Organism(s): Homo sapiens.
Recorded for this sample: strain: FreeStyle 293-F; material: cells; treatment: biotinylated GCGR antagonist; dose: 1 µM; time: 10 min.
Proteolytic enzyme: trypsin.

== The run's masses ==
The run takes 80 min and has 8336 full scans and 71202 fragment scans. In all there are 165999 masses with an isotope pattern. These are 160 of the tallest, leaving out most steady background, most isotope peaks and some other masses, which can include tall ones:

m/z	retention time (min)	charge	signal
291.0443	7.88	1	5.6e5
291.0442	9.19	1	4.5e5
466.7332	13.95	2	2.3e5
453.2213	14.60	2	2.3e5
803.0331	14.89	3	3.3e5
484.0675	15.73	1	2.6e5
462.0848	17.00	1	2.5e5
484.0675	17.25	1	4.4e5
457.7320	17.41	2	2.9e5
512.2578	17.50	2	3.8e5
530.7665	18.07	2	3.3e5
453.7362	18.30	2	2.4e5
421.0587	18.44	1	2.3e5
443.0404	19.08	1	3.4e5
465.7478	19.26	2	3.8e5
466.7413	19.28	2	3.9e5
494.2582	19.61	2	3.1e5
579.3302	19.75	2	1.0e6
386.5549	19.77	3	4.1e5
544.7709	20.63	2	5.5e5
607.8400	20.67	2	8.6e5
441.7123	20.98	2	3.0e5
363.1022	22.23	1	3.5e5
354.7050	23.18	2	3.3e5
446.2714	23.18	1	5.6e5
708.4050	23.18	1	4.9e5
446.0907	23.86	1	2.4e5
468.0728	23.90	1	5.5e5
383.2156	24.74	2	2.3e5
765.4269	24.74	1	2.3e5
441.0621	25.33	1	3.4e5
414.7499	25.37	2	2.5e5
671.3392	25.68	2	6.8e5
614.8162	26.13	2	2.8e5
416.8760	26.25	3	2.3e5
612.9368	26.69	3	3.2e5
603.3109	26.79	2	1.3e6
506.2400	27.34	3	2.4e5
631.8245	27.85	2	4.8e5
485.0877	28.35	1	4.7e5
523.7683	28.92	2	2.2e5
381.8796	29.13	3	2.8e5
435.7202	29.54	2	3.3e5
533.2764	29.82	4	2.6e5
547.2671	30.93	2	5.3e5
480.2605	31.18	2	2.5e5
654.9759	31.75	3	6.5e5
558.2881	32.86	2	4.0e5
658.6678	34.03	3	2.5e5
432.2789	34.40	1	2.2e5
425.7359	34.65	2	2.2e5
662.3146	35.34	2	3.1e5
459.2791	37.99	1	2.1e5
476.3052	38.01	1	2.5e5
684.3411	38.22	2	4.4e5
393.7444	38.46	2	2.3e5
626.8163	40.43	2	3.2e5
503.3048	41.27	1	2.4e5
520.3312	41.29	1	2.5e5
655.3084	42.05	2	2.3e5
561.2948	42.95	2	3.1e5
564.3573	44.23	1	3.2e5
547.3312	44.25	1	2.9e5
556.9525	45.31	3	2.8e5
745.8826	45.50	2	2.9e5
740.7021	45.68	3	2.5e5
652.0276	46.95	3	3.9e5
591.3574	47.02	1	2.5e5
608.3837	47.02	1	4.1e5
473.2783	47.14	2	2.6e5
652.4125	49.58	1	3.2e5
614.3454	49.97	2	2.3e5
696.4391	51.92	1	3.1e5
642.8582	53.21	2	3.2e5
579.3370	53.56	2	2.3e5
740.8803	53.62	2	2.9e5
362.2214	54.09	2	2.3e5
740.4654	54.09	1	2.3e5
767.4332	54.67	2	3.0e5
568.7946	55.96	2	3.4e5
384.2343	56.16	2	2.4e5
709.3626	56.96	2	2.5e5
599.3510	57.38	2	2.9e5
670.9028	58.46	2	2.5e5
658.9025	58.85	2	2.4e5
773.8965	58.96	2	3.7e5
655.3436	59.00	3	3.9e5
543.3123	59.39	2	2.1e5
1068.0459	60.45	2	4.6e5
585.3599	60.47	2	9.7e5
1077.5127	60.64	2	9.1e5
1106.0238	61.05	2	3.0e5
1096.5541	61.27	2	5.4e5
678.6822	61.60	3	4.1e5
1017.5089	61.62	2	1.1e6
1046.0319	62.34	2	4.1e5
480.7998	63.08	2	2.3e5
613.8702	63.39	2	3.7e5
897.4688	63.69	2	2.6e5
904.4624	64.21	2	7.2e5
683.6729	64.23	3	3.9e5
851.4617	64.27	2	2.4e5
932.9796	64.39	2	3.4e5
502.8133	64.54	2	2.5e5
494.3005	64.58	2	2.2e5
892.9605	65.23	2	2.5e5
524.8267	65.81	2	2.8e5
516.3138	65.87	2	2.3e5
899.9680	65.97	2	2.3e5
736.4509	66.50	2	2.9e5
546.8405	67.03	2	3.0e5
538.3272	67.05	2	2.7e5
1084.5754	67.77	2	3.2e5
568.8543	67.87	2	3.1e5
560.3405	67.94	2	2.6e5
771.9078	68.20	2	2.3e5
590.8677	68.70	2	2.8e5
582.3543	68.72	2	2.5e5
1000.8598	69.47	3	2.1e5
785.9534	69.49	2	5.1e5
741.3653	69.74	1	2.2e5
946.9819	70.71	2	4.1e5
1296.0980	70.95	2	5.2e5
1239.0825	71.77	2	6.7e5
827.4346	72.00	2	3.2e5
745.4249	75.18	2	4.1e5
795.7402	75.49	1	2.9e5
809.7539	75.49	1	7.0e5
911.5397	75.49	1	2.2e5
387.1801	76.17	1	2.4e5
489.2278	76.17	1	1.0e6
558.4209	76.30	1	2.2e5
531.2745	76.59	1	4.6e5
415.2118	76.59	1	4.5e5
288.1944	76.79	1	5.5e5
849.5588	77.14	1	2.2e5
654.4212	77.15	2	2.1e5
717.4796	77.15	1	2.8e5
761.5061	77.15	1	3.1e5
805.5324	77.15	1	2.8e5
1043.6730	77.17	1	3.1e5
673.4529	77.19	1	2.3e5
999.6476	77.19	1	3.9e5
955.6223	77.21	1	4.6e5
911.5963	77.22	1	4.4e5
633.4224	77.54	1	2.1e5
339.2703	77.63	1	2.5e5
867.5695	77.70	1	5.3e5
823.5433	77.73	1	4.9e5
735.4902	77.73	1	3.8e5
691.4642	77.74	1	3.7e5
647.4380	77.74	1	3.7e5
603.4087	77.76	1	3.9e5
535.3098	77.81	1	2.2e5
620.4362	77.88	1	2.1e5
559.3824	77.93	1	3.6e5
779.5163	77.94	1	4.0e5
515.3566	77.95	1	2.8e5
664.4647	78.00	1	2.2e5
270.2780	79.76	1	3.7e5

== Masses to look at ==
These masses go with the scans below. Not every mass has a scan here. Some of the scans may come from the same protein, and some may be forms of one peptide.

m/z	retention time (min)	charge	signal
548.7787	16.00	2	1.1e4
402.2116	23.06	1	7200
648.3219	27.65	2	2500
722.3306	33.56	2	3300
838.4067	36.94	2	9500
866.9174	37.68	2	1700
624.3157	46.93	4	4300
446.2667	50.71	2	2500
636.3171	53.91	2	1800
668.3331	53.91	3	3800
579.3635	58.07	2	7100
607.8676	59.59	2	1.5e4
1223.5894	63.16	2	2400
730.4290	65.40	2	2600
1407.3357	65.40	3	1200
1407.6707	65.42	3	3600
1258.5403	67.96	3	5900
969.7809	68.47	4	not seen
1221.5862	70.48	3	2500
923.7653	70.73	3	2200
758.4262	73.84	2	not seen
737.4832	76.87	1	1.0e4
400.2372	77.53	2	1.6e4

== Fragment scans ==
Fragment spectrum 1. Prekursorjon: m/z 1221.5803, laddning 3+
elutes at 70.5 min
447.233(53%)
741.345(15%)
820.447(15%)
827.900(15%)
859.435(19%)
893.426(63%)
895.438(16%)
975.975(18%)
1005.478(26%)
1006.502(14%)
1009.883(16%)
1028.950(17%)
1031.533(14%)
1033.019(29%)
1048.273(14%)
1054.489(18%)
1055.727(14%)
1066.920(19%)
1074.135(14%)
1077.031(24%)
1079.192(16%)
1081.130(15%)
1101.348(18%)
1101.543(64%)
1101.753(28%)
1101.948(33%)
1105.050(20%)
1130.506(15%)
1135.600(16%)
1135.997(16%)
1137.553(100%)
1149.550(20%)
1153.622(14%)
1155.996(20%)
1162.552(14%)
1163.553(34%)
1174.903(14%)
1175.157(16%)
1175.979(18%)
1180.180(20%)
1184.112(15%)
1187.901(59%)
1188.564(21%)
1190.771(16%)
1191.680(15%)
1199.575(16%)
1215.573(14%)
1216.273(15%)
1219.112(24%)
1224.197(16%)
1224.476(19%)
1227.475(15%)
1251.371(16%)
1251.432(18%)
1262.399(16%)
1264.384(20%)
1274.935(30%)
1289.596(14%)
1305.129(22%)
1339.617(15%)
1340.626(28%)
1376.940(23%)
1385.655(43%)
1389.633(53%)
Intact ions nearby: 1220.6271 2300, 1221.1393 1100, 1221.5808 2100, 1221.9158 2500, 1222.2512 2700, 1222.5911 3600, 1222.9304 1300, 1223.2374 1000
Sequences that fit:
1. DLDFSTSHGAVSATPPAPTLVSGDPWYPWYNWK, strong, 90%
Annotation: y3 447.233 | y6 893.426 | y9 1339.617 | y19^2 1137.553 | b11 1130.506 | b14 1389.633 | b17^2 827.900 | b21^2 1033.019 | b23^2 1105.050 | b24^2 1162.552 | b27^2 1385.655 | prec-H2O^3 1215.573

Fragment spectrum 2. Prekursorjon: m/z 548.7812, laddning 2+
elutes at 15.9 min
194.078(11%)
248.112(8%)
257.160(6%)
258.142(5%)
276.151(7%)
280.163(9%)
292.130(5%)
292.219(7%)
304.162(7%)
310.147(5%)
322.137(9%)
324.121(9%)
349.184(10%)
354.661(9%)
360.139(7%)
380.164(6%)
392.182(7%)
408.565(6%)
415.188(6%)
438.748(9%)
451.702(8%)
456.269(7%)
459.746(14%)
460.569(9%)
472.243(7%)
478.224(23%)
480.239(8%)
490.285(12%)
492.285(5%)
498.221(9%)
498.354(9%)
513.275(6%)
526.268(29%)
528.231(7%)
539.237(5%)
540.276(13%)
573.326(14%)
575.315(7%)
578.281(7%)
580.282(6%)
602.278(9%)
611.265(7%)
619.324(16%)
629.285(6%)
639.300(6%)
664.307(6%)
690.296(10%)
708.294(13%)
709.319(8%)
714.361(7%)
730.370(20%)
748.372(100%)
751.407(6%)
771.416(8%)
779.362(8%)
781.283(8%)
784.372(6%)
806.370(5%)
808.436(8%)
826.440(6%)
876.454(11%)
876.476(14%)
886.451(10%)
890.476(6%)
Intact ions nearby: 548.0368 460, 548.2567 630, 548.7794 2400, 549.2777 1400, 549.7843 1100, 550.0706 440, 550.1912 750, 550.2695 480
Sequences that fit:
1. (cam)-YKEETIEK, strong, 90%
Annotation: y2 276.151 | y4 490.285 | y5 619.324 | y6 748.372 | y7 876.476 | b2 349.184 | b3 478.224 | b5^2 354.661 | y2-H2O 258.142 | y6-H2O 730.370 | b5-H2O 690.296 | prec-NH3^2 540.276 | internal EET 360.139

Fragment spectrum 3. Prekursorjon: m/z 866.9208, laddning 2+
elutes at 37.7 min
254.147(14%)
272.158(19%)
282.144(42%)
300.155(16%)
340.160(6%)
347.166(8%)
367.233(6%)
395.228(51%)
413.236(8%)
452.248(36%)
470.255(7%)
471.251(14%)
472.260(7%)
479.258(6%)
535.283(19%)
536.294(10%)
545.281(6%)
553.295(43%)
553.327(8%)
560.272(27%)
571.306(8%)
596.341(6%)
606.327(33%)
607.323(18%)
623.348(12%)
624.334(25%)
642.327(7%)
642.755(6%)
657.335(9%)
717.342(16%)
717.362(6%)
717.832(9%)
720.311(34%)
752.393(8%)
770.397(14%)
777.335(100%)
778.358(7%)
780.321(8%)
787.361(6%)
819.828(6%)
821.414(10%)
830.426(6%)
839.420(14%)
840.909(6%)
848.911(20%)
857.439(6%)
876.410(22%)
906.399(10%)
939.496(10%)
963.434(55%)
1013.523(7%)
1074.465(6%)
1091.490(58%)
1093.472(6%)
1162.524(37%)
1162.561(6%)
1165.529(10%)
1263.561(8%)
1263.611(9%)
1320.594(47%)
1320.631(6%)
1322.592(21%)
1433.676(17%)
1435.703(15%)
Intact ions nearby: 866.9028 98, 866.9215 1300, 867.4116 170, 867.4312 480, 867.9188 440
Sequences that fit:
1. (cam)-EILGTAQSVGC(cam)NVDGR, very weak, 35%
2. E(cam)ILGTAQSVGC(cam)NVDGR, very weak, 25%
3. something unlisted, weak, 40%
Same sequence; the site is what is uncertain.
Annotation, assuming the first: y3 347.166 | y5 560.272 | y6 720.311 | y7 777.335 | y8 876.410 | y9 963.434 | y10 1091.490 | y11 1162.524 | y12 1263.561 | y13 1320.594 | y14 1433.676 | y14^2 717.342 | b2 300.155 | b3 413.236 | b4 470.255 | b5 571.306 | b7 770.397 | b8 857.439 | b10 1013.523 | y10-NH3 1074.465 | b2-H2O 282.144 | b3-H2O 395.228 | b4-H2O 452.248 | b5-H2O 553.295 | b6-H2O 624.334 | b7-H2O 752.393 | b8-H2O 839.420 | b9-NH3 939.496 | a2 272.158

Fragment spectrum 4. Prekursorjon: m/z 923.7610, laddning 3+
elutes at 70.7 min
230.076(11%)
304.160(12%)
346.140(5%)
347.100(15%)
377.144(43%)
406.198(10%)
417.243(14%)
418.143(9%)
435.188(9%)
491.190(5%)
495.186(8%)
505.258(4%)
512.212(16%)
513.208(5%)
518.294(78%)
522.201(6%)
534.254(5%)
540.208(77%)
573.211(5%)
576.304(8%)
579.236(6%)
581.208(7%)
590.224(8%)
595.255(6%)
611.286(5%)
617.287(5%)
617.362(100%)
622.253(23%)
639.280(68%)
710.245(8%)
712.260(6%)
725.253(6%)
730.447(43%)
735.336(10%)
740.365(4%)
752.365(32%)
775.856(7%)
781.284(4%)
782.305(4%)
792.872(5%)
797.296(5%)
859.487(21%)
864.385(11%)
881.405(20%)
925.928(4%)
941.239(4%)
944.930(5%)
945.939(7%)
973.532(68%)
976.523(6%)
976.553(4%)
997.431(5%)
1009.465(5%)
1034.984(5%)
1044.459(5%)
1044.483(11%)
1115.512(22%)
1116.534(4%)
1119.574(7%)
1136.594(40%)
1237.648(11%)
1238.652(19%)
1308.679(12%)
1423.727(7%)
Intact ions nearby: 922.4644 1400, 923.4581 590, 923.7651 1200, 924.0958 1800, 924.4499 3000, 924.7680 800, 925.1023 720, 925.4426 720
Sequences that fit: unidentified

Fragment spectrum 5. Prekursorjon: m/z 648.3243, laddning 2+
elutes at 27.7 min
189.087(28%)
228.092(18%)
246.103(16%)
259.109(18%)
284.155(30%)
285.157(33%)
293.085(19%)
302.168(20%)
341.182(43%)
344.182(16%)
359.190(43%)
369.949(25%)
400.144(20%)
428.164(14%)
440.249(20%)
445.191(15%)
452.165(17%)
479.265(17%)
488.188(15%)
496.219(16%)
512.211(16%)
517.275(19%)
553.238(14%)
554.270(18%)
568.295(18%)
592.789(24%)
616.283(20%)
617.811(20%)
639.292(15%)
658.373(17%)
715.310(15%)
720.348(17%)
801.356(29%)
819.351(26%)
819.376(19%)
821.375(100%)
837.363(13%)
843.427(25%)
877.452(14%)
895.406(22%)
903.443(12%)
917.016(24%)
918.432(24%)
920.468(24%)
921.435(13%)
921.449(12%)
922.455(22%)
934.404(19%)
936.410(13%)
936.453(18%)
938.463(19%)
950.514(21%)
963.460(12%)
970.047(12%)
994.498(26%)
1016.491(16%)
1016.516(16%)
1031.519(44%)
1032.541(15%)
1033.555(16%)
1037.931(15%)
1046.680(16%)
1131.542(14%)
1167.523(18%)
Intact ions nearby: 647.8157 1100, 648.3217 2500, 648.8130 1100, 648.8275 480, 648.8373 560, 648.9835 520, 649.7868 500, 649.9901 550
Sequences that fit: none found

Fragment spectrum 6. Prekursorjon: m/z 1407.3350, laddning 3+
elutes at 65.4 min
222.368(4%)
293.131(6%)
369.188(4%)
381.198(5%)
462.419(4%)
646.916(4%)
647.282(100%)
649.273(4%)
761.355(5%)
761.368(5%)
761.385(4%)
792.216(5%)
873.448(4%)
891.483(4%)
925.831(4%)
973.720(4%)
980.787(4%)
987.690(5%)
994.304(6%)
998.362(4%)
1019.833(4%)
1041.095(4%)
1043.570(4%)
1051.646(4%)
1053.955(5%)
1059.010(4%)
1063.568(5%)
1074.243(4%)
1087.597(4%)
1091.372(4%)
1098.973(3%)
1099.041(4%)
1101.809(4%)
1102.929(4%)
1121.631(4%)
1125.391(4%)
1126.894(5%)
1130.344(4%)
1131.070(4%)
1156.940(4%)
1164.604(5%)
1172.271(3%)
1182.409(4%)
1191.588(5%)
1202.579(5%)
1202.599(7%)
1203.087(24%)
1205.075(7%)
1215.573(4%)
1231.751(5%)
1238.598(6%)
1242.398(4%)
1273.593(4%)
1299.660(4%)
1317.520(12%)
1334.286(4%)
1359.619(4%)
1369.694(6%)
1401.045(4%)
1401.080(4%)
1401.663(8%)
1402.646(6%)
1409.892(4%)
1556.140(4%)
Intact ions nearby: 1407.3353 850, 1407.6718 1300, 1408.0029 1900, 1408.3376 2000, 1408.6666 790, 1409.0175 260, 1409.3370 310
Sequences that fit:
1. LITEENEEEHNFFLAPGTC(cam)VVDTGITNSQTLIPDC(cam)QK, weak, 60%
2. something unlisted, weak, 40%
Annotation: y5 647.282 | y7 873.448 | y22^2 1202.579 | b21^2 1215.573 | prec-NH3^3 1401.663

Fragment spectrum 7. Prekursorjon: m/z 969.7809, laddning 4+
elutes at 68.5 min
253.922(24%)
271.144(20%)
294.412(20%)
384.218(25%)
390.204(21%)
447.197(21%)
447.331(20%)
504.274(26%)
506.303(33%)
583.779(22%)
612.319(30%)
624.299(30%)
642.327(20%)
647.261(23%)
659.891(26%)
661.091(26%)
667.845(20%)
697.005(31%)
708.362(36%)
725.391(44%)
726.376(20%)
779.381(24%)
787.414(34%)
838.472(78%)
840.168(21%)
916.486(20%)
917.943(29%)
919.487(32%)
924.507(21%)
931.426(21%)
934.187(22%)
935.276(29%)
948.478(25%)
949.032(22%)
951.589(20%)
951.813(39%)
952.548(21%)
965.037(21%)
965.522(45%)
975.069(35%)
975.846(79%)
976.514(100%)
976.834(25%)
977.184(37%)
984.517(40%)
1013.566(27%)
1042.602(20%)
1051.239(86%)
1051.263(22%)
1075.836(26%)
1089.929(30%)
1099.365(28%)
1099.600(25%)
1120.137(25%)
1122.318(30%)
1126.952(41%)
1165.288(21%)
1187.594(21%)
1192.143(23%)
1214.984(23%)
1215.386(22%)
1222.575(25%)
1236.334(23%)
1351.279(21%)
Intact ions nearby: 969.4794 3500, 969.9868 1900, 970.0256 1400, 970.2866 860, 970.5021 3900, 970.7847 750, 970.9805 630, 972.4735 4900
Sequences that fit: none found

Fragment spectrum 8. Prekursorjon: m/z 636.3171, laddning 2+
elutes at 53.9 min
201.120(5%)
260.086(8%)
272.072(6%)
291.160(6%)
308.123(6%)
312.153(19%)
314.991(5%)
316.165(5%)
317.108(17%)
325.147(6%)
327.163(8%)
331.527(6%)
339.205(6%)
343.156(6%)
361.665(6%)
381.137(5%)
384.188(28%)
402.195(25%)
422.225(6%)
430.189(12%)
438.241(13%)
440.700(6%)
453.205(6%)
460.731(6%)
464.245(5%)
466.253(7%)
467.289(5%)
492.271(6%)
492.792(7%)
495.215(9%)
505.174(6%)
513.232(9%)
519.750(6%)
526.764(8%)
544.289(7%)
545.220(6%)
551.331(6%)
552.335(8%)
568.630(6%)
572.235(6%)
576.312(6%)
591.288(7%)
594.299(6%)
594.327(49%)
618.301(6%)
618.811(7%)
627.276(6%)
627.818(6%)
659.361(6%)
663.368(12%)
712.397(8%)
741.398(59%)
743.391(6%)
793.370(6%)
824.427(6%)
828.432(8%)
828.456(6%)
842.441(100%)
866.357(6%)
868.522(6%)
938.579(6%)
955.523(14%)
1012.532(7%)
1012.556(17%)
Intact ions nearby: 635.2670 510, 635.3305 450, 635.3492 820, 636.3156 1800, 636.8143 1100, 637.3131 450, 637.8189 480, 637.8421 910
Sequences that fit:
1. SGDGITFGVFGSK, very strong, 99%
Annotation: y4 438.241 | y6 594.327 | y7 741.398 | y8 842.441 | y9 955.523 | y10 1012.556 | b3 260.086 | b4 317.108 | b5 430.189 | y6-H2O 576.312 | y8-H2O 824.427 | b6-H2O 513.232

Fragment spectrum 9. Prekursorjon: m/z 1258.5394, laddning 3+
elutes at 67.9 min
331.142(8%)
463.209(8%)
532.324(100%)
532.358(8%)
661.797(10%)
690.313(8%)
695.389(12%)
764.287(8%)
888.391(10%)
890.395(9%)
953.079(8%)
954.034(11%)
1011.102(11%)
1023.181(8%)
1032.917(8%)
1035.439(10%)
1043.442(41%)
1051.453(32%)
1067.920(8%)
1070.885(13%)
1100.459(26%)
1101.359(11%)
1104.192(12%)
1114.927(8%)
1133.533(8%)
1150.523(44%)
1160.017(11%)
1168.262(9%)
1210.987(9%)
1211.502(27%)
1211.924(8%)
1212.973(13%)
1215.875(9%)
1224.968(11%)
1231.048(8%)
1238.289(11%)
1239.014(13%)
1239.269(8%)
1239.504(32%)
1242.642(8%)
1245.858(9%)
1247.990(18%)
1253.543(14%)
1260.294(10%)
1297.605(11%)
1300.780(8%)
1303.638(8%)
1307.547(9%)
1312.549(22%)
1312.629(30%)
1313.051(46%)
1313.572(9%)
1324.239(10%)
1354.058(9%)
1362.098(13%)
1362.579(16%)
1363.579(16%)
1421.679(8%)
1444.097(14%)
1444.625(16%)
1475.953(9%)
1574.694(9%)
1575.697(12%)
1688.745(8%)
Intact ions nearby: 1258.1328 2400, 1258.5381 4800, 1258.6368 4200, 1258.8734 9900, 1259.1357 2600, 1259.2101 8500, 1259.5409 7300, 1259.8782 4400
Sequences that fit:
1. C(cam)VADNTNLYVFGGYNPDYDESGGPDNEDYPLFR, strong, 90%
Annotation: y4 532.324 | y5 695.389 | y11^2 661.797 | y12^2 690.313 | y18^2 1043.442 | y19^2 1100.459 | y22^2 1239.014 | y23^2 1312.549 | y24^2 1362.098 | b3 331.142 | b8 888.391 | b9 1051.453 | b10 1150.523 | b11 1297.605 | b14 1574.694 | b15 1688.745 | y23^2 13C 1313.051 | b14 13C 1575.697

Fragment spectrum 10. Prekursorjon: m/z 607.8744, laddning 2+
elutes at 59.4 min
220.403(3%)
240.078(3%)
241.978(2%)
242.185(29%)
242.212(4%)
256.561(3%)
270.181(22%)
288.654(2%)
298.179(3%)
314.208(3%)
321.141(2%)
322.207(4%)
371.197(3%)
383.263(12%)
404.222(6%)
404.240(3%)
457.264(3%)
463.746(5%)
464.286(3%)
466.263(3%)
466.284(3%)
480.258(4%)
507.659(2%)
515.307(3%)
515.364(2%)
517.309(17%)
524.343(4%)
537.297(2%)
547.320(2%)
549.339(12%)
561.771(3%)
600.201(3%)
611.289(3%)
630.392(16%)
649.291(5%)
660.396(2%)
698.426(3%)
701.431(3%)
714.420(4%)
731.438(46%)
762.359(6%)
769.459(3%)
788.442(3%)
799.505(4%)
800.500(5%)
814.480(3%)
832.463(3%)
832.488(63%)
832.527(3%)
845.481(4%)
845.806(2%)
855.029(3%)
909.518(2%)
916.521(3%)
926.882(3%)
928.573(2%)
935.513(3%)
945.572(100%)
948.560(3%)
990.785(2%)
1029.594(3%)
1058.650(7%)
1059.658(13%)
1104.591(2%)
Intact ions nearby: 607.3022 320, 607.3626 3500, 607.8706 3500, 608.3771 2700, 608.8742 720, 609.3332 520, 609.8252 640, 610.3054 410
Sequences that fit:
1. (cam)-VLITTLITAGR, strong, 85%
2. something unlisted, very weak, 15%
Annotation: y4 404.222 | y5 517.309 | y6 630.392 | y7 731.438 | y8 832.488 | y9 945.572 | y10 1058.650 | b2 270.181 | b3 383.263 | y7-NH3 714.420 | y8-H2O 814.480 | y9-H2O^2 464.286 | a2 242.185

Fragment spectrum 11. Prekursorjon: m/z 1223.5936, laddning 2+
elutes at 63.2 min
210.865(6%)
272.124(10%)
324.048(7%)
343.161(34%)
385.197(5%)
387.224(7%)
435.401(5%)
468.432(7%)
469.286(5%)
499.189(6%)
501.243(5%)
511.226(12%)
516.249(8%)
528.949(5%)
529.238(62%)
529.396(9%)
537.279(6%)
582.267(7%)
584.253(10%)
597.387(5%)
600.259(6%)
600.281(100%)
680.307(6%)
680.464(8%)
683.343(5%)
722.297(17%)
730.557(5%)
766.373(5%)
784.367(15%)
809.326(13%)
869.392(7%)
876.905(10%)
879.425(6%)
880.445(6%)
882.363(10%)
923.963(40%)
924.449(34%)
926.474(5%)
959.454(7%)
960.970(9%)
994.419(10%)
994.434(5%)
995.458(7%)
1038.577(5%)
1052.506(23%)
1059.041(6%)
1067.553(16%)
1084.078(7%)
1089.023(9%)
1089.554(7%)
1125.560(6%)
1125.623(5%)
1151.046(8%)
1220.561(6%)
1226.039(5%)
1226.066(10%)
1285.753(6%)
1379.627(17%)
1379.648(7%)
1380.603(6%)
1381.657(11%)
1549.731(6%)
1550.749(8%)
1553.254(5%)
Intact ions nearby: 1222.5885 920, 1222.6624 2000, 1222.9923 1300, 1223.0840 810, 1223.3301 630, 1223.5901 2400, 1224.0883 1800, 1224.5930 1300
Sequences that fit:
1. (cam)-DVAWAPSIGLPTSTIASC(cam)SQDGR, weak, 40%
2. something unlisted, weak, 60%
Annotation: y6 722.297 | y7 809.326 | y13 1379.627 | y15 1549.731 | y18^2 923.963 | y19^2 959.454 | y20^2 1052.506 | b2 272.124 | b3 343.161 | b4 529.238 | b5 600.281 | b7 784.367 | b10 1067.553 | y15-H2O^2 766.373 | b4-H2O 511.226 | b5-H2O 582.267 | b8-H2O 879.425

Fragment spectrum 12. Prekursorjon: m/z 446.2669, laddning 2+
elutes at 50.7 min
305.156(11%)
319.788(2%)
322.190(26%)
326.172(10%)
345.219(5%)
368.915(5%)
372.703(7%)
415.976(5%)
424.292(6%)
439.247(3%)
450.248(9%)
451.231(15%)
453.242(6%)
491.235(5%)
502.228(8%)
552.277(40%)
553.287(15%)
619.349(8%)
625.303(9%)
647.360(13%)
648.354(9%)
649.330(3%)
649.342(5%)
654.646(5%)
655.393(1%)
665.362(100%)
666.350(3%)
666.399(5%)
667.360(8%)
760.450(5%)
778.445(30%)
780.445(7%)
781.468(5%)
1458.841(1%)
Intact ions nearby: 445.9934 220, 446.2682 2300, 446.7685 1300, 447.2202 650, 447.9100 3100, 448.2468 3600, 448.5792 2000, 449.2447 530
Sequences that fit:
1. LLLTEFR, very strong, 99%
Annotation: y2 322.190 | y3 451.231 | y4 552.277 | y5 665.362 | y6 778.445

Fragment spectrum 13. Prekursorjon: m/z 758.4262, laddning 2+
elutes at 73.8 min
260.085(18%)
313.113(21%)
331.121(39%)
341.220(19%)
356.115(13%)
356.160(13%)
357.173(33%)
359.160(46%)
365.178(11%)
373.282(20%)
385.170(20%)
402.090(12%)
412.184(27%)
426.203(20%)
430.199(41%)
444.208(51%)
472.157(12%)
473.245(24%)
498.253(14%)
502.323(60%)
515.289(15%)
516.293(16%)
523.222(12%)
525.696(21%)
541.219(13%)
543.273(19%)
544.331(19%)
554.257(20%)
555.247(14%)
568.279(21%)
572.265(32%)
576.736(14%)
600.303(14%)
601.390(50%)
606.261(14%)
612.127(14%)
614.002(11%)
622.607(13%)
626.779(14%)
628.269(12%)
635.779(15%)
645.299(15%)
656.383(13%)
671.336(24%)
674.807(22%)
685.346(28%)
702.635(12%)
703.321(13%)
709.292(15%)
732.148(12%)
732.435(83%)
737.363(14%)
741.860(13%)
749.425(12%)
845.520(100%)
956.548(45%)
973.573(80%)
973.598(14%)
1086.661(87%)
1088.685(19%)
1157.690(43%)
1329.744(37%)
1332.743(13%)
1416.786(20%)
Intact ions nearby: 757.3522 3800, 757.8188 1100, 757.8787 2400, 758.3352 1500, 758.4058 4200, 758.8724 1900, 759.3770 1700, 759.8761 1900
Sequences that fit:
1. VSGDALQLMVELLK, very strong, 99%
Annotation: y3 373.282 | y4 502.323 | y5 601.390 | y6 732.435 | y7 845.520 | y8 973.573 | y9 1086.661 | y10 1157.690 | y12 1329.744 | y13 1416.786 | b4 359.160 | b5 430.199 | b6 543.273 | b7 671.336 | y8-NH3 956.548 | y12-H2O^2 656.383 | b5-H2O 412.184 | prec-H2O^2 749.425 | internal LMVE 473.245

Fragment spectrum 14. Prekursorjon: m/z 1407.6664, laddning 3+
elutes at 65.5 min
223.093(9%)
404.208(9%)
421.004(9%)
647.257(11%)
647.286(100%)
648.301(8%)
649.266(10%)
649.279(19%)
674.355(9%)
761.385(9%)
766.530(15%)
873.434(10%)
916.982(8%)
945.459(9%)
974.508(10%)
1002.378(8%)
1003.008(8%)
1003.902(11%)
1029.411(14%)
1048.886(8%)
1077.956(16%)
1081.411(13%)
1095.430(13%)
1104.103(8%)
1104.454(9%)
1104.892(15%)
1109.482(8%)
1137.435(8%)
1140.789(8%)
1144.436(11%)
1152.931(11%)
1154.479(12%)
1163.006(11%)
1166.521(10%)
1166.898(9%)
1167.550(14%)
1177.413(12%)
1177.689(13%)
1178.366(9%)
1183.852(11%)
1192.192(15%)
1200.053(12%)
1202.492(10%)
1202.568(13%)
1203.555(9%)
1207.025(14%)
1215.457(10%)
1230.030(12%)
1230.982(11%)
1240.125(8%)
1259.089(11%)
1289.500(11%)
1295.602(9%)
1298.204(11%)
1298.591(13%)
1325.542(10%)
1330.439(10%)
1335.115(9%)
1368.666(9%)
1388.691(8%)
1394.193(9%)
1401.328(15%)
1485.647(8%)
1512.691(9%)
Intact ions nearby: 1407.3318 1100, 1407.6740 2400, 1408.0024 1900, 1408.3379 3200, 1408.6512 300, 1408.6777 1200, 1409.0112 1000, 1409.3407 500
Sequences that fit:
1. LITEENEEEHNFFLAPGTC(cam)VVDTGITNSQTLIPDC(cam)QK selected as M+1, weak, 50%
2. something unlisted, weak, 50%
Annotation: y5 647.286 | y7 873.434 | y8 974.508 | y17^2 945.459 | y22^2 1202.568 | b12 1485.647 | prec-H2O^3 1401.328

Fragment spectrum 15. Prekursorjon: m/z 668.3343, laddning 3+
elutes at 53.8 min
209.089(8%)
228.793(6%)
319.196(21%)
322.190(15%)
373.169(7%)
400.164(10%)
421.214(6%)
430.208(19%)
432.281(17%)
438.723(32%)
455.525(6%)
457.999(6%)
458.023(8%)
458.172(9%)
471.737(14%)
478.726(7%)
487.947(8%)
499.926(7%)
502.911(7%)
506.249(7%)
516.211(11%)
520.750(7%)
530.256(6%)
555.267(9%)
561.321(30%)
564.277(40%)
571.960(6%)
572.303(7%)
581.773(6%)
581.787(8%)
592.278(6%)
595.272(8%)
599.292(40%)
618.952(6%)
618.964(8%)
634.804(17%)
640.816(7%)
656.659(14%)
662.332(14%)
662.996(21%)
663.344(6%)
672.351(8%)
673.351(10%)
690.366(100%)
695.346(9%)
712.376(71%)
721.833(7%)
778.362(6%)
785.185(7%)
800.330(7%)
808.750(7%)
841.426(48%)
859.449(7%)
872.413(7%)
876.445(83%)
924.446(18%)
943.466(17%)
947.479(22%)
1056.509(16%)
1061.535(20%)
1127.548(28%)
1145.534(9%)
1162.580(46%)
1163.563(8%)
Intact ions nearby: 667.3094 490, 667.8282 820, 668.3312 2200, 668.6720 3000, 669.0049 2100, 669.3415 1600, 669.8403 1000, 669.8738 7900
Sequences that fit:
1. IHAYNLETNAWEEIATK, very strong, 99%
Annotation: y3 319.196 | y4 432.281 | y5 561.321 | y6 690.366 | y7 876.445 | y7^2 438.723 | y8 947.479 | y9 1061.535 | y10 1162.580 | y10^2 581.787 | b3 322.190 | b5 599.292 | b6 712.376 | b7 841.426 | b7^2 421.214 | b8^2 471.737 | b9 1056.509 | b10 1127.548 | b10^2 564.277 | b12^2 721.833 | y6-H2O 672.351 | y7-NH3^2 430.208 | y10-NH3 1145.534 | b6-NH3 695.346 | b8-H2O 924.446 | b10-H2O^2 555.267 | prec-H2O^3 662.332 | internal AWEE 516.211

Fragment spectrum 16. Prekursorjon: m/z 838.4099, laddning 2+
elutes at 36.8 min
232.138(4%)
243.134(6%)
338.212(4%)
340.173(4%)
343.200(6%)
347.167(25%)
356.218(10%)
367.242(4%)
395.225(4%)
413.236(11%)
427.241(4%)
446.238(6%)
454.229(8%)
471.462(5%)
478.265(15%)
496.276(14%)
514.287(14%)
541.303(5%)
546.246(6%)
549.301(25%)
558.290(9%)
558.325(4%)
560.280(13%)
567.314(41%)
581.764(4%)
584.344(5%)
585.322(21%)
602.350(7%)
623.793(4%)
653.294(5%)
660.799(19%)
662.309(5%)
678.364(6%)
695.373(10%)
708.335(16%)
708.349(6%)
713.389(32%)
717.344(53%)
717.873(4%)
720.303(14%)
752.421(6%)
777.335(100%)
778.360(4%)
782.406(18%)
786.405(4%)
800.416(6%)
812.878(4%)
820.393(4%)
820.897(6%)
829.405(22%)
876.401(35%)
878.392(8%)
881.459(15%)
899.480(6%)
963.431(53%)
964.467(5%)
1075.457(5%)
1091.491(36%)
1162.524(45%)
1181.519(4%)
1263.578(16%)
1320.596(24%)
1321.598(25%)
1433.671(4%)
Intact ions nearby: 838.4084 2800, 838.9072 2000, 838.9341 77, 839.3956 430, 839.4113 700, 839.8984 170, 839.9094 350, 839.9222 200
Sequences that fit:
1. EILGTAQSVGC(cam)NVDGR, very strong, 99%
Annotation: y2 232.138 | y3 347.167 | y4 446.238 | y5 560.280 | y6 720.303 | y7 777.335 | y8 876.401 | y9 963.431 | y10 1091.491 | y10^2 546.246 | y11 1162.524 | y11^2 581.764 | y12 1263.578 | y13 1320.596 | y13^2 660.799 | y14 1433.671 | y14^2 717.344 | b2 243.134 | b3 356.218 | b4 413.236 | b5 514.287 | b6 585.322 | b7 713.389 | b8 800.416 | b9 899.480 | y14-H2O^2 708.335 | b3-H2O 338.212 | b4-H2O 395.225 | b5-H2O 496.276 | b6-H2O 567.314 | b7-H2O 695.373 | b8-H2O 782.406 | b9-H2O 881.459 | prec-H2O^2 829.405 | internal LGTA 343.200 | y13 13C 1321.598

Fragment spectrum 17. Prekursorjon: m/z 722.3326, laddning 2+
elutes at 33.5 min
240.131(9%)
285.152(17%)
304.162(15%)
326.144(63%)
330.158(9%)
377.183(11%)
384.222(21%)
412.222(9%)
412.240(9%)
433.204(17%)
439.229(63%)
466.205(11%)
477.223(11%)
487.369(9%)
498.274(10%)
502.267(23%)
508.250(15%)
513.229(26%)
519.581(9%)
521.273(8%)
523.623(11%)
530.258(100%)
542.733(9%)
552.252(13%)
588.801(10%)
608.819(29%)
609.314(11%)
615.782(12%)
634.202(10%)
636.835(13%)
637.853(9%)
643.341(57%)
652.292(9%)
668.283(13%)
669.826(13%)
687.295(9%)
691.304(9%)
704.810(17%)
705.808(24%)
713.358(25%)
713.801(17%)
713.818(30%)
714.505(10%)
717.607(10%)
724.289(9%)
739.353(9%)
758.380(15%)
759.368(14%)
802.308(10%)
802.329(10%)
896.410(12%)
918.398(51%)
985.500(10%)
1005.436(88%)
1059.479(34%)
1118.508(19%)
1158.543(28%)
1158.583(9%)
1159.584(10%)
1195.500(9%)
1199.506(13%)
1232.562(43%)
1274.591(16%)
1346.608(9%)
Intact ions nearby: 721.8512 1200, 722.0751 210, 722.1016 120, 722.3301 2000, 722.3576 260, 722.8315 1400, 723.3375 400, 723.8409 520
Sequences that fit:
1. PNNLSC(cam)DLPEER, very strong, 99%
Annotation: y2 304.162 | y3 433.204 | y4 530.258 | y5 643.341 | y6 758.380 | y7 918.398 | y8 1005.436 | y9 1118.508 | y10 1232.562 | y11 1346.608 | b3 326.144 | b4 439.229 | y4-NH3 513.229 | b5-H2O 508.250 | b6-H2O 668.283 | prec-NH3^2 713.818

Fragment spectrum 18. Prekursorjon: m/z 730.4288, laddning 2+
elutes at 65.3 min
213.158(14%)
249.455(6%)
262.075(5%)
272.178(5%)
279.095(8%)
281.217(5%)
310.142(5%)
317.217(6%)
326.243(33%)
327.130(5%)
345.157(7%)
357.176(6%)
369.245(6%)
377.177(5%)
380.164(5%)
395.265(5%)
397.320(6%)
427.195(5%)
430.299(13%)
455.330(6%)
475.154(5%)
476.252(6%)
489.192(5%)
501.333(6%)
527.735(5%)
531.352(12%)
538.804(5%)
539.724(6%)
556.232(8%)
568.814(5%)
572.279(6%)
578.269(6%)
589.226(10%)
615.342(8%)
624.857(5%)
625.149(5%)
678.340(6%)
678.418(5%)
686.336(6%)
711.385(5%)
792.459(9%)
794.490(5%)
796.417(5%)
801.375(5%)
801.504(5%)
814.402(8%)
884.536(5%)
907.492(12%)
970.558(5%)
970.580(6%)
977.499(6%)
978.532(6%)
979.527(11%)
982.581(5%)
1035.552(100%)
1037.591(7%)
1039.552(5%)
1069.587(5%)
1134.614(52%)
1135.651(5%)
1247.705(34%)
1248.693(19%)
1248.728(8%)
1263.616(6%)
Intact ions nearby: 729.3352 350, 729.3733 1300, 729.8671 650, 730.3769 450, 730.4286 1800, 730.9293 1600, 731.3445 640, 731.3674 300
Sequences that fit:
1. VLLVGADNFTLLGK, very strong, 99%
Annotation: y3 317.217 | y4 430.299 | y5 531.352 | y6 678.418 | y7 792.459 | y8 907.492 | y9 978.532 | y10 1035.552 | y11 1134.614 | y12 1247.705 | b2 213.158 | b3 326.243 | y12-H2O^2 615.342 | internal NFTL 476.252

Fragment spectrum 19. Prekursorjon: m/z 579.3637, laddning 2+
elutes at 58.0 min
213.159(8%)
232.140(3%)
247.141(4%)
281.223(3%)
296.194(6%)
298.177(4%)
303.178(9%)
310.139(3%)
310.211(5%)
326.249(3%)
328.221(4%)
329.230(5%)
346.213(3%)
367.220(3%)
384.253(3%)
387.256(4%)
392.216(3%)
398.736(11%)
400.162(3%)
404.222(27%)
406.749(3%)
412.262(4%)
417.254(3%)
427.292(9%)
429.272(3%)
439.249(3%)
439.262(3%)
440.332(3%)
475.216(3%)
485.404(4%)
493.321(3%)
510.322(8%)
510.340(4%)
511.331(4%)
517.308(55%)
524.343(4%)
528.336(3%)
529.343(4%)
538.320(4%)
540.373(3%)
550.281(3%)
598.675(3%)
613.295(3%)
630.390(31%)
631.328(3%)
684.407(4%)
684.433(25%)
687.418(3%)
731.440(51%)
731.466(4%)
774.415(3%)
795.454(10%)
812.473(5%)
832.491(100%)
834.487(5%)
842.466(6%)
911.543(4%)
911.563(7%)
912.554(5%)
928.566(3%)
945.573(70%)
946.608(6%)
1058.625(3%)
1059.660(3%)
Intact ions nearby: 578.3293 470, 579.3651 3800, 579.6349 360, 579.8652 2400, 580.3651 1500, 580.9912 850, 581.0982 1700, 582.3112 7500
Relative to scan 10, the neutral mass is about 57.02 Da lighter. Shared peaks include scan 10's y4, y5, y6, y7, y8 and y9. Shifted by that mass: that scan's b2 to 213.159, b3 to 326.249.
Sequences that fit:
1. VLITTLITAGR, very strong, 99%
Annotation: y2 232.140 | y3 303.178 | y4 404.222 | y5 517.308 | y6 630.390 | y7 731.440 | y8 832.491 | y9 945.573 | b2 213.159 | b3 326.249 | b4 427.292 | b5 528.336 | b5-H2O 510.322 | internal LIT-H2O 310.211 | internal LIT 328.221 | internal LITT 429.272

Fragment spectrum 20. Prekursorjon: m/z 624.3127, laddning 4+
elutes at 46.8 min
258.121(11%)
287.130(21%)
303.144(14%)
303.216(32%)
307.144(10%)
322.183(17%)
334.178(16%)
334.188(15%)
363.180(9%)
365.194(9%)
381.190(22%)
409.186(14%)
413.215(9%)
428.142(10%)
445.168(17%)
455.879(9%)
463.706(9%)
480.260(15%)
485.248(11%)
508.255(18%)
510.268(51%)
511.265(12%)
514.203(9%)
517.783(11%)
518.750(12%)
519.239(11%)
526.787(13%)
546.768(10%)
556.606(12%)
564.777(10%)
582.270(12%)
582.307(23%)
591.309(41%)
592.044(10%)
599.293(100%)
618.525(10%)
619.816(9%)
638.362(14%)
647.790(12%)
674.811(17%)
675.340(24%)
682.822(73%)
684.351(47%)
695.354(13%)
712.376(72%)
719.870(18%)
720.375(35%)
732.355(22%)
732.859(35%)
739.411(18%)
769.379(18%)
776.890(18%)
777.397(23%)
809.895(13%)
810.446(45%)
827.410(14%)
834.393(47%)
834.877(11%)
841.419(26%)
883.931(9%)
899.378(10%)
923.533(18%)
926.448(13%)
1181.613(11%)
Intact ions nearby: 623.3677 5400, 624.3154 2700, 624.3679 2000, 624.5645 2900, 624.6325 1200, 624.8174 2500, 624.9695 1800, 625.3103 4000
Against scan 15, this peptide measures about 491.24 Da heavier. Shared peaks include scan 15's b3, b5, b6 and b7. Shifted by that mass, divided by the ion's charge: that scan's y3 to 810.446 (y7 here), y4 to 923.533 (y8 here), y6 to 1181.613 (y10 here), y7^2 to 684.351 (y11^2 here), y10^2 to 827.410 (y14^2 here).
Sequences that fit:
1. IHAYNLETNAWEEIATKPHEK, very strong, 99%
Annotation: y3 413.215 | y4 510.268 | y5 638.362 | y6 739.411 | y7 810.446 | y8 923.533 | y9^2 526.787 | y10 1181.613 | y10^2 591.309 | y11^2 684.351 | y12^2 719.870 | y13^2 776.890 | y14^2 827.410 | b3 322.183 | b4 485.248 | b5 599.293 | b6 712.376 | b7 841.419 | y9-H2O^2 517.783 | y10-H2O^2 582.307 | y11-H2O^2 675.340 | b5-NH3 582.270 | b6-NH3 695.354 | b14-NH3^2 834.393 | prec-H2O^4 619.816 | internal AW 258.121 | y13^2 13C 777.397

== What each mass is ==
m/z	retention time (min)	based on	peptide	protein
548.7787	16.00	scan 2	(cam)-YKEETIEK	RPL26
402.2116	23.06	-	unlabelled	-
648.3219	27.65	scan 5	unlabelled	-
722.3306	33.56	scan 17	PNNLSC(cam)DLPEER	KLHDC10
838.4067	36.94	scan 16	EILGTAQSVGC(cam)NVDGR	RPL12
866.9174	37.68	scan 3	(cam)-EILGTAQSVGC(cam)NVDGR (only a guess)	RPL12, if the peptide is right
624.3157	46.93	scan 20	IHAYNLETNAWEEIATKPHEK	KLHDC10
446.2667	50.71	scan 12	LLLTEFR	NBN
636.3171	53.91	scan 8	SGDGITFGVFGSK	NBN
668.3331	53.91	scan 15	IHAYNLETNAWEEIATK	KLHDC10
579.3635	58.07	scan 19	VLITTLITAGR	MOV10
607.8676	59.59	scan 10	(cam)-VLITTLITAGR	MOV10
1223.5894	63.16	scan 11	(cam)-DVAWAPSIGLPTSTIASC(cam)SQDGR (only a guess)	SEC13, if the peptide is right
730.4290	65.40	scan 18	VLLVGADNFTLLGK	MRPL21
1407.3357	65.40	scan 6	LITEENEEEHNFFLAPGTC(cam)VVDTGITNSQTLIPDC(cam)QK (uncertain)	NBN, if the peptide is right
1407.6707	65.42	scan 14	LITEENEEEHNFFLAPGTC(cam)VVDTGITNSQTLIPDC(cam)QK selected as M+1 (uncertain)	NBN, if the peptide is right
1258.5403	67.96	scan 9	C(cam)VADNTNLYVFGGYNPDYDESGGPDNEDYPLFR	KLHDC10
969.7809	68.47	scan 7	unlabelled	-
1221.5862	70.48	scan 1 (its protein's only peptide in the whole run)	DLDFSTSHGAVSATPPAPTLVSGDPWYPWYNWK	MRPS18B (rests on one peptide)
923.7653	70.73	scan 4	unlabelled	-
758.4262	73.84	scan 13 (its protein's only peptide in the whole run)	VSGDALQLMVELLK	CENPX (rests on one peptide)
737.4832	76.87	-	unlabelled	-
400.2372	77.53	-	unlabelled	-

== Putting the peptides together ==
- Scans 8 and 12: 2 peptides of Nibrin (NBN, O60934). These scans cover residues 93-105 and 654-660 of its 754 residues. Scans 6 and 14 may belong here too.
- Scans 9, 15, 17 and 20: 4 peptides of Kelch domain-containing protein 10 (KLHDC10, Q6PID8). These scans cover residues 97-129, 249-260 and 289-309 of its 442 residues.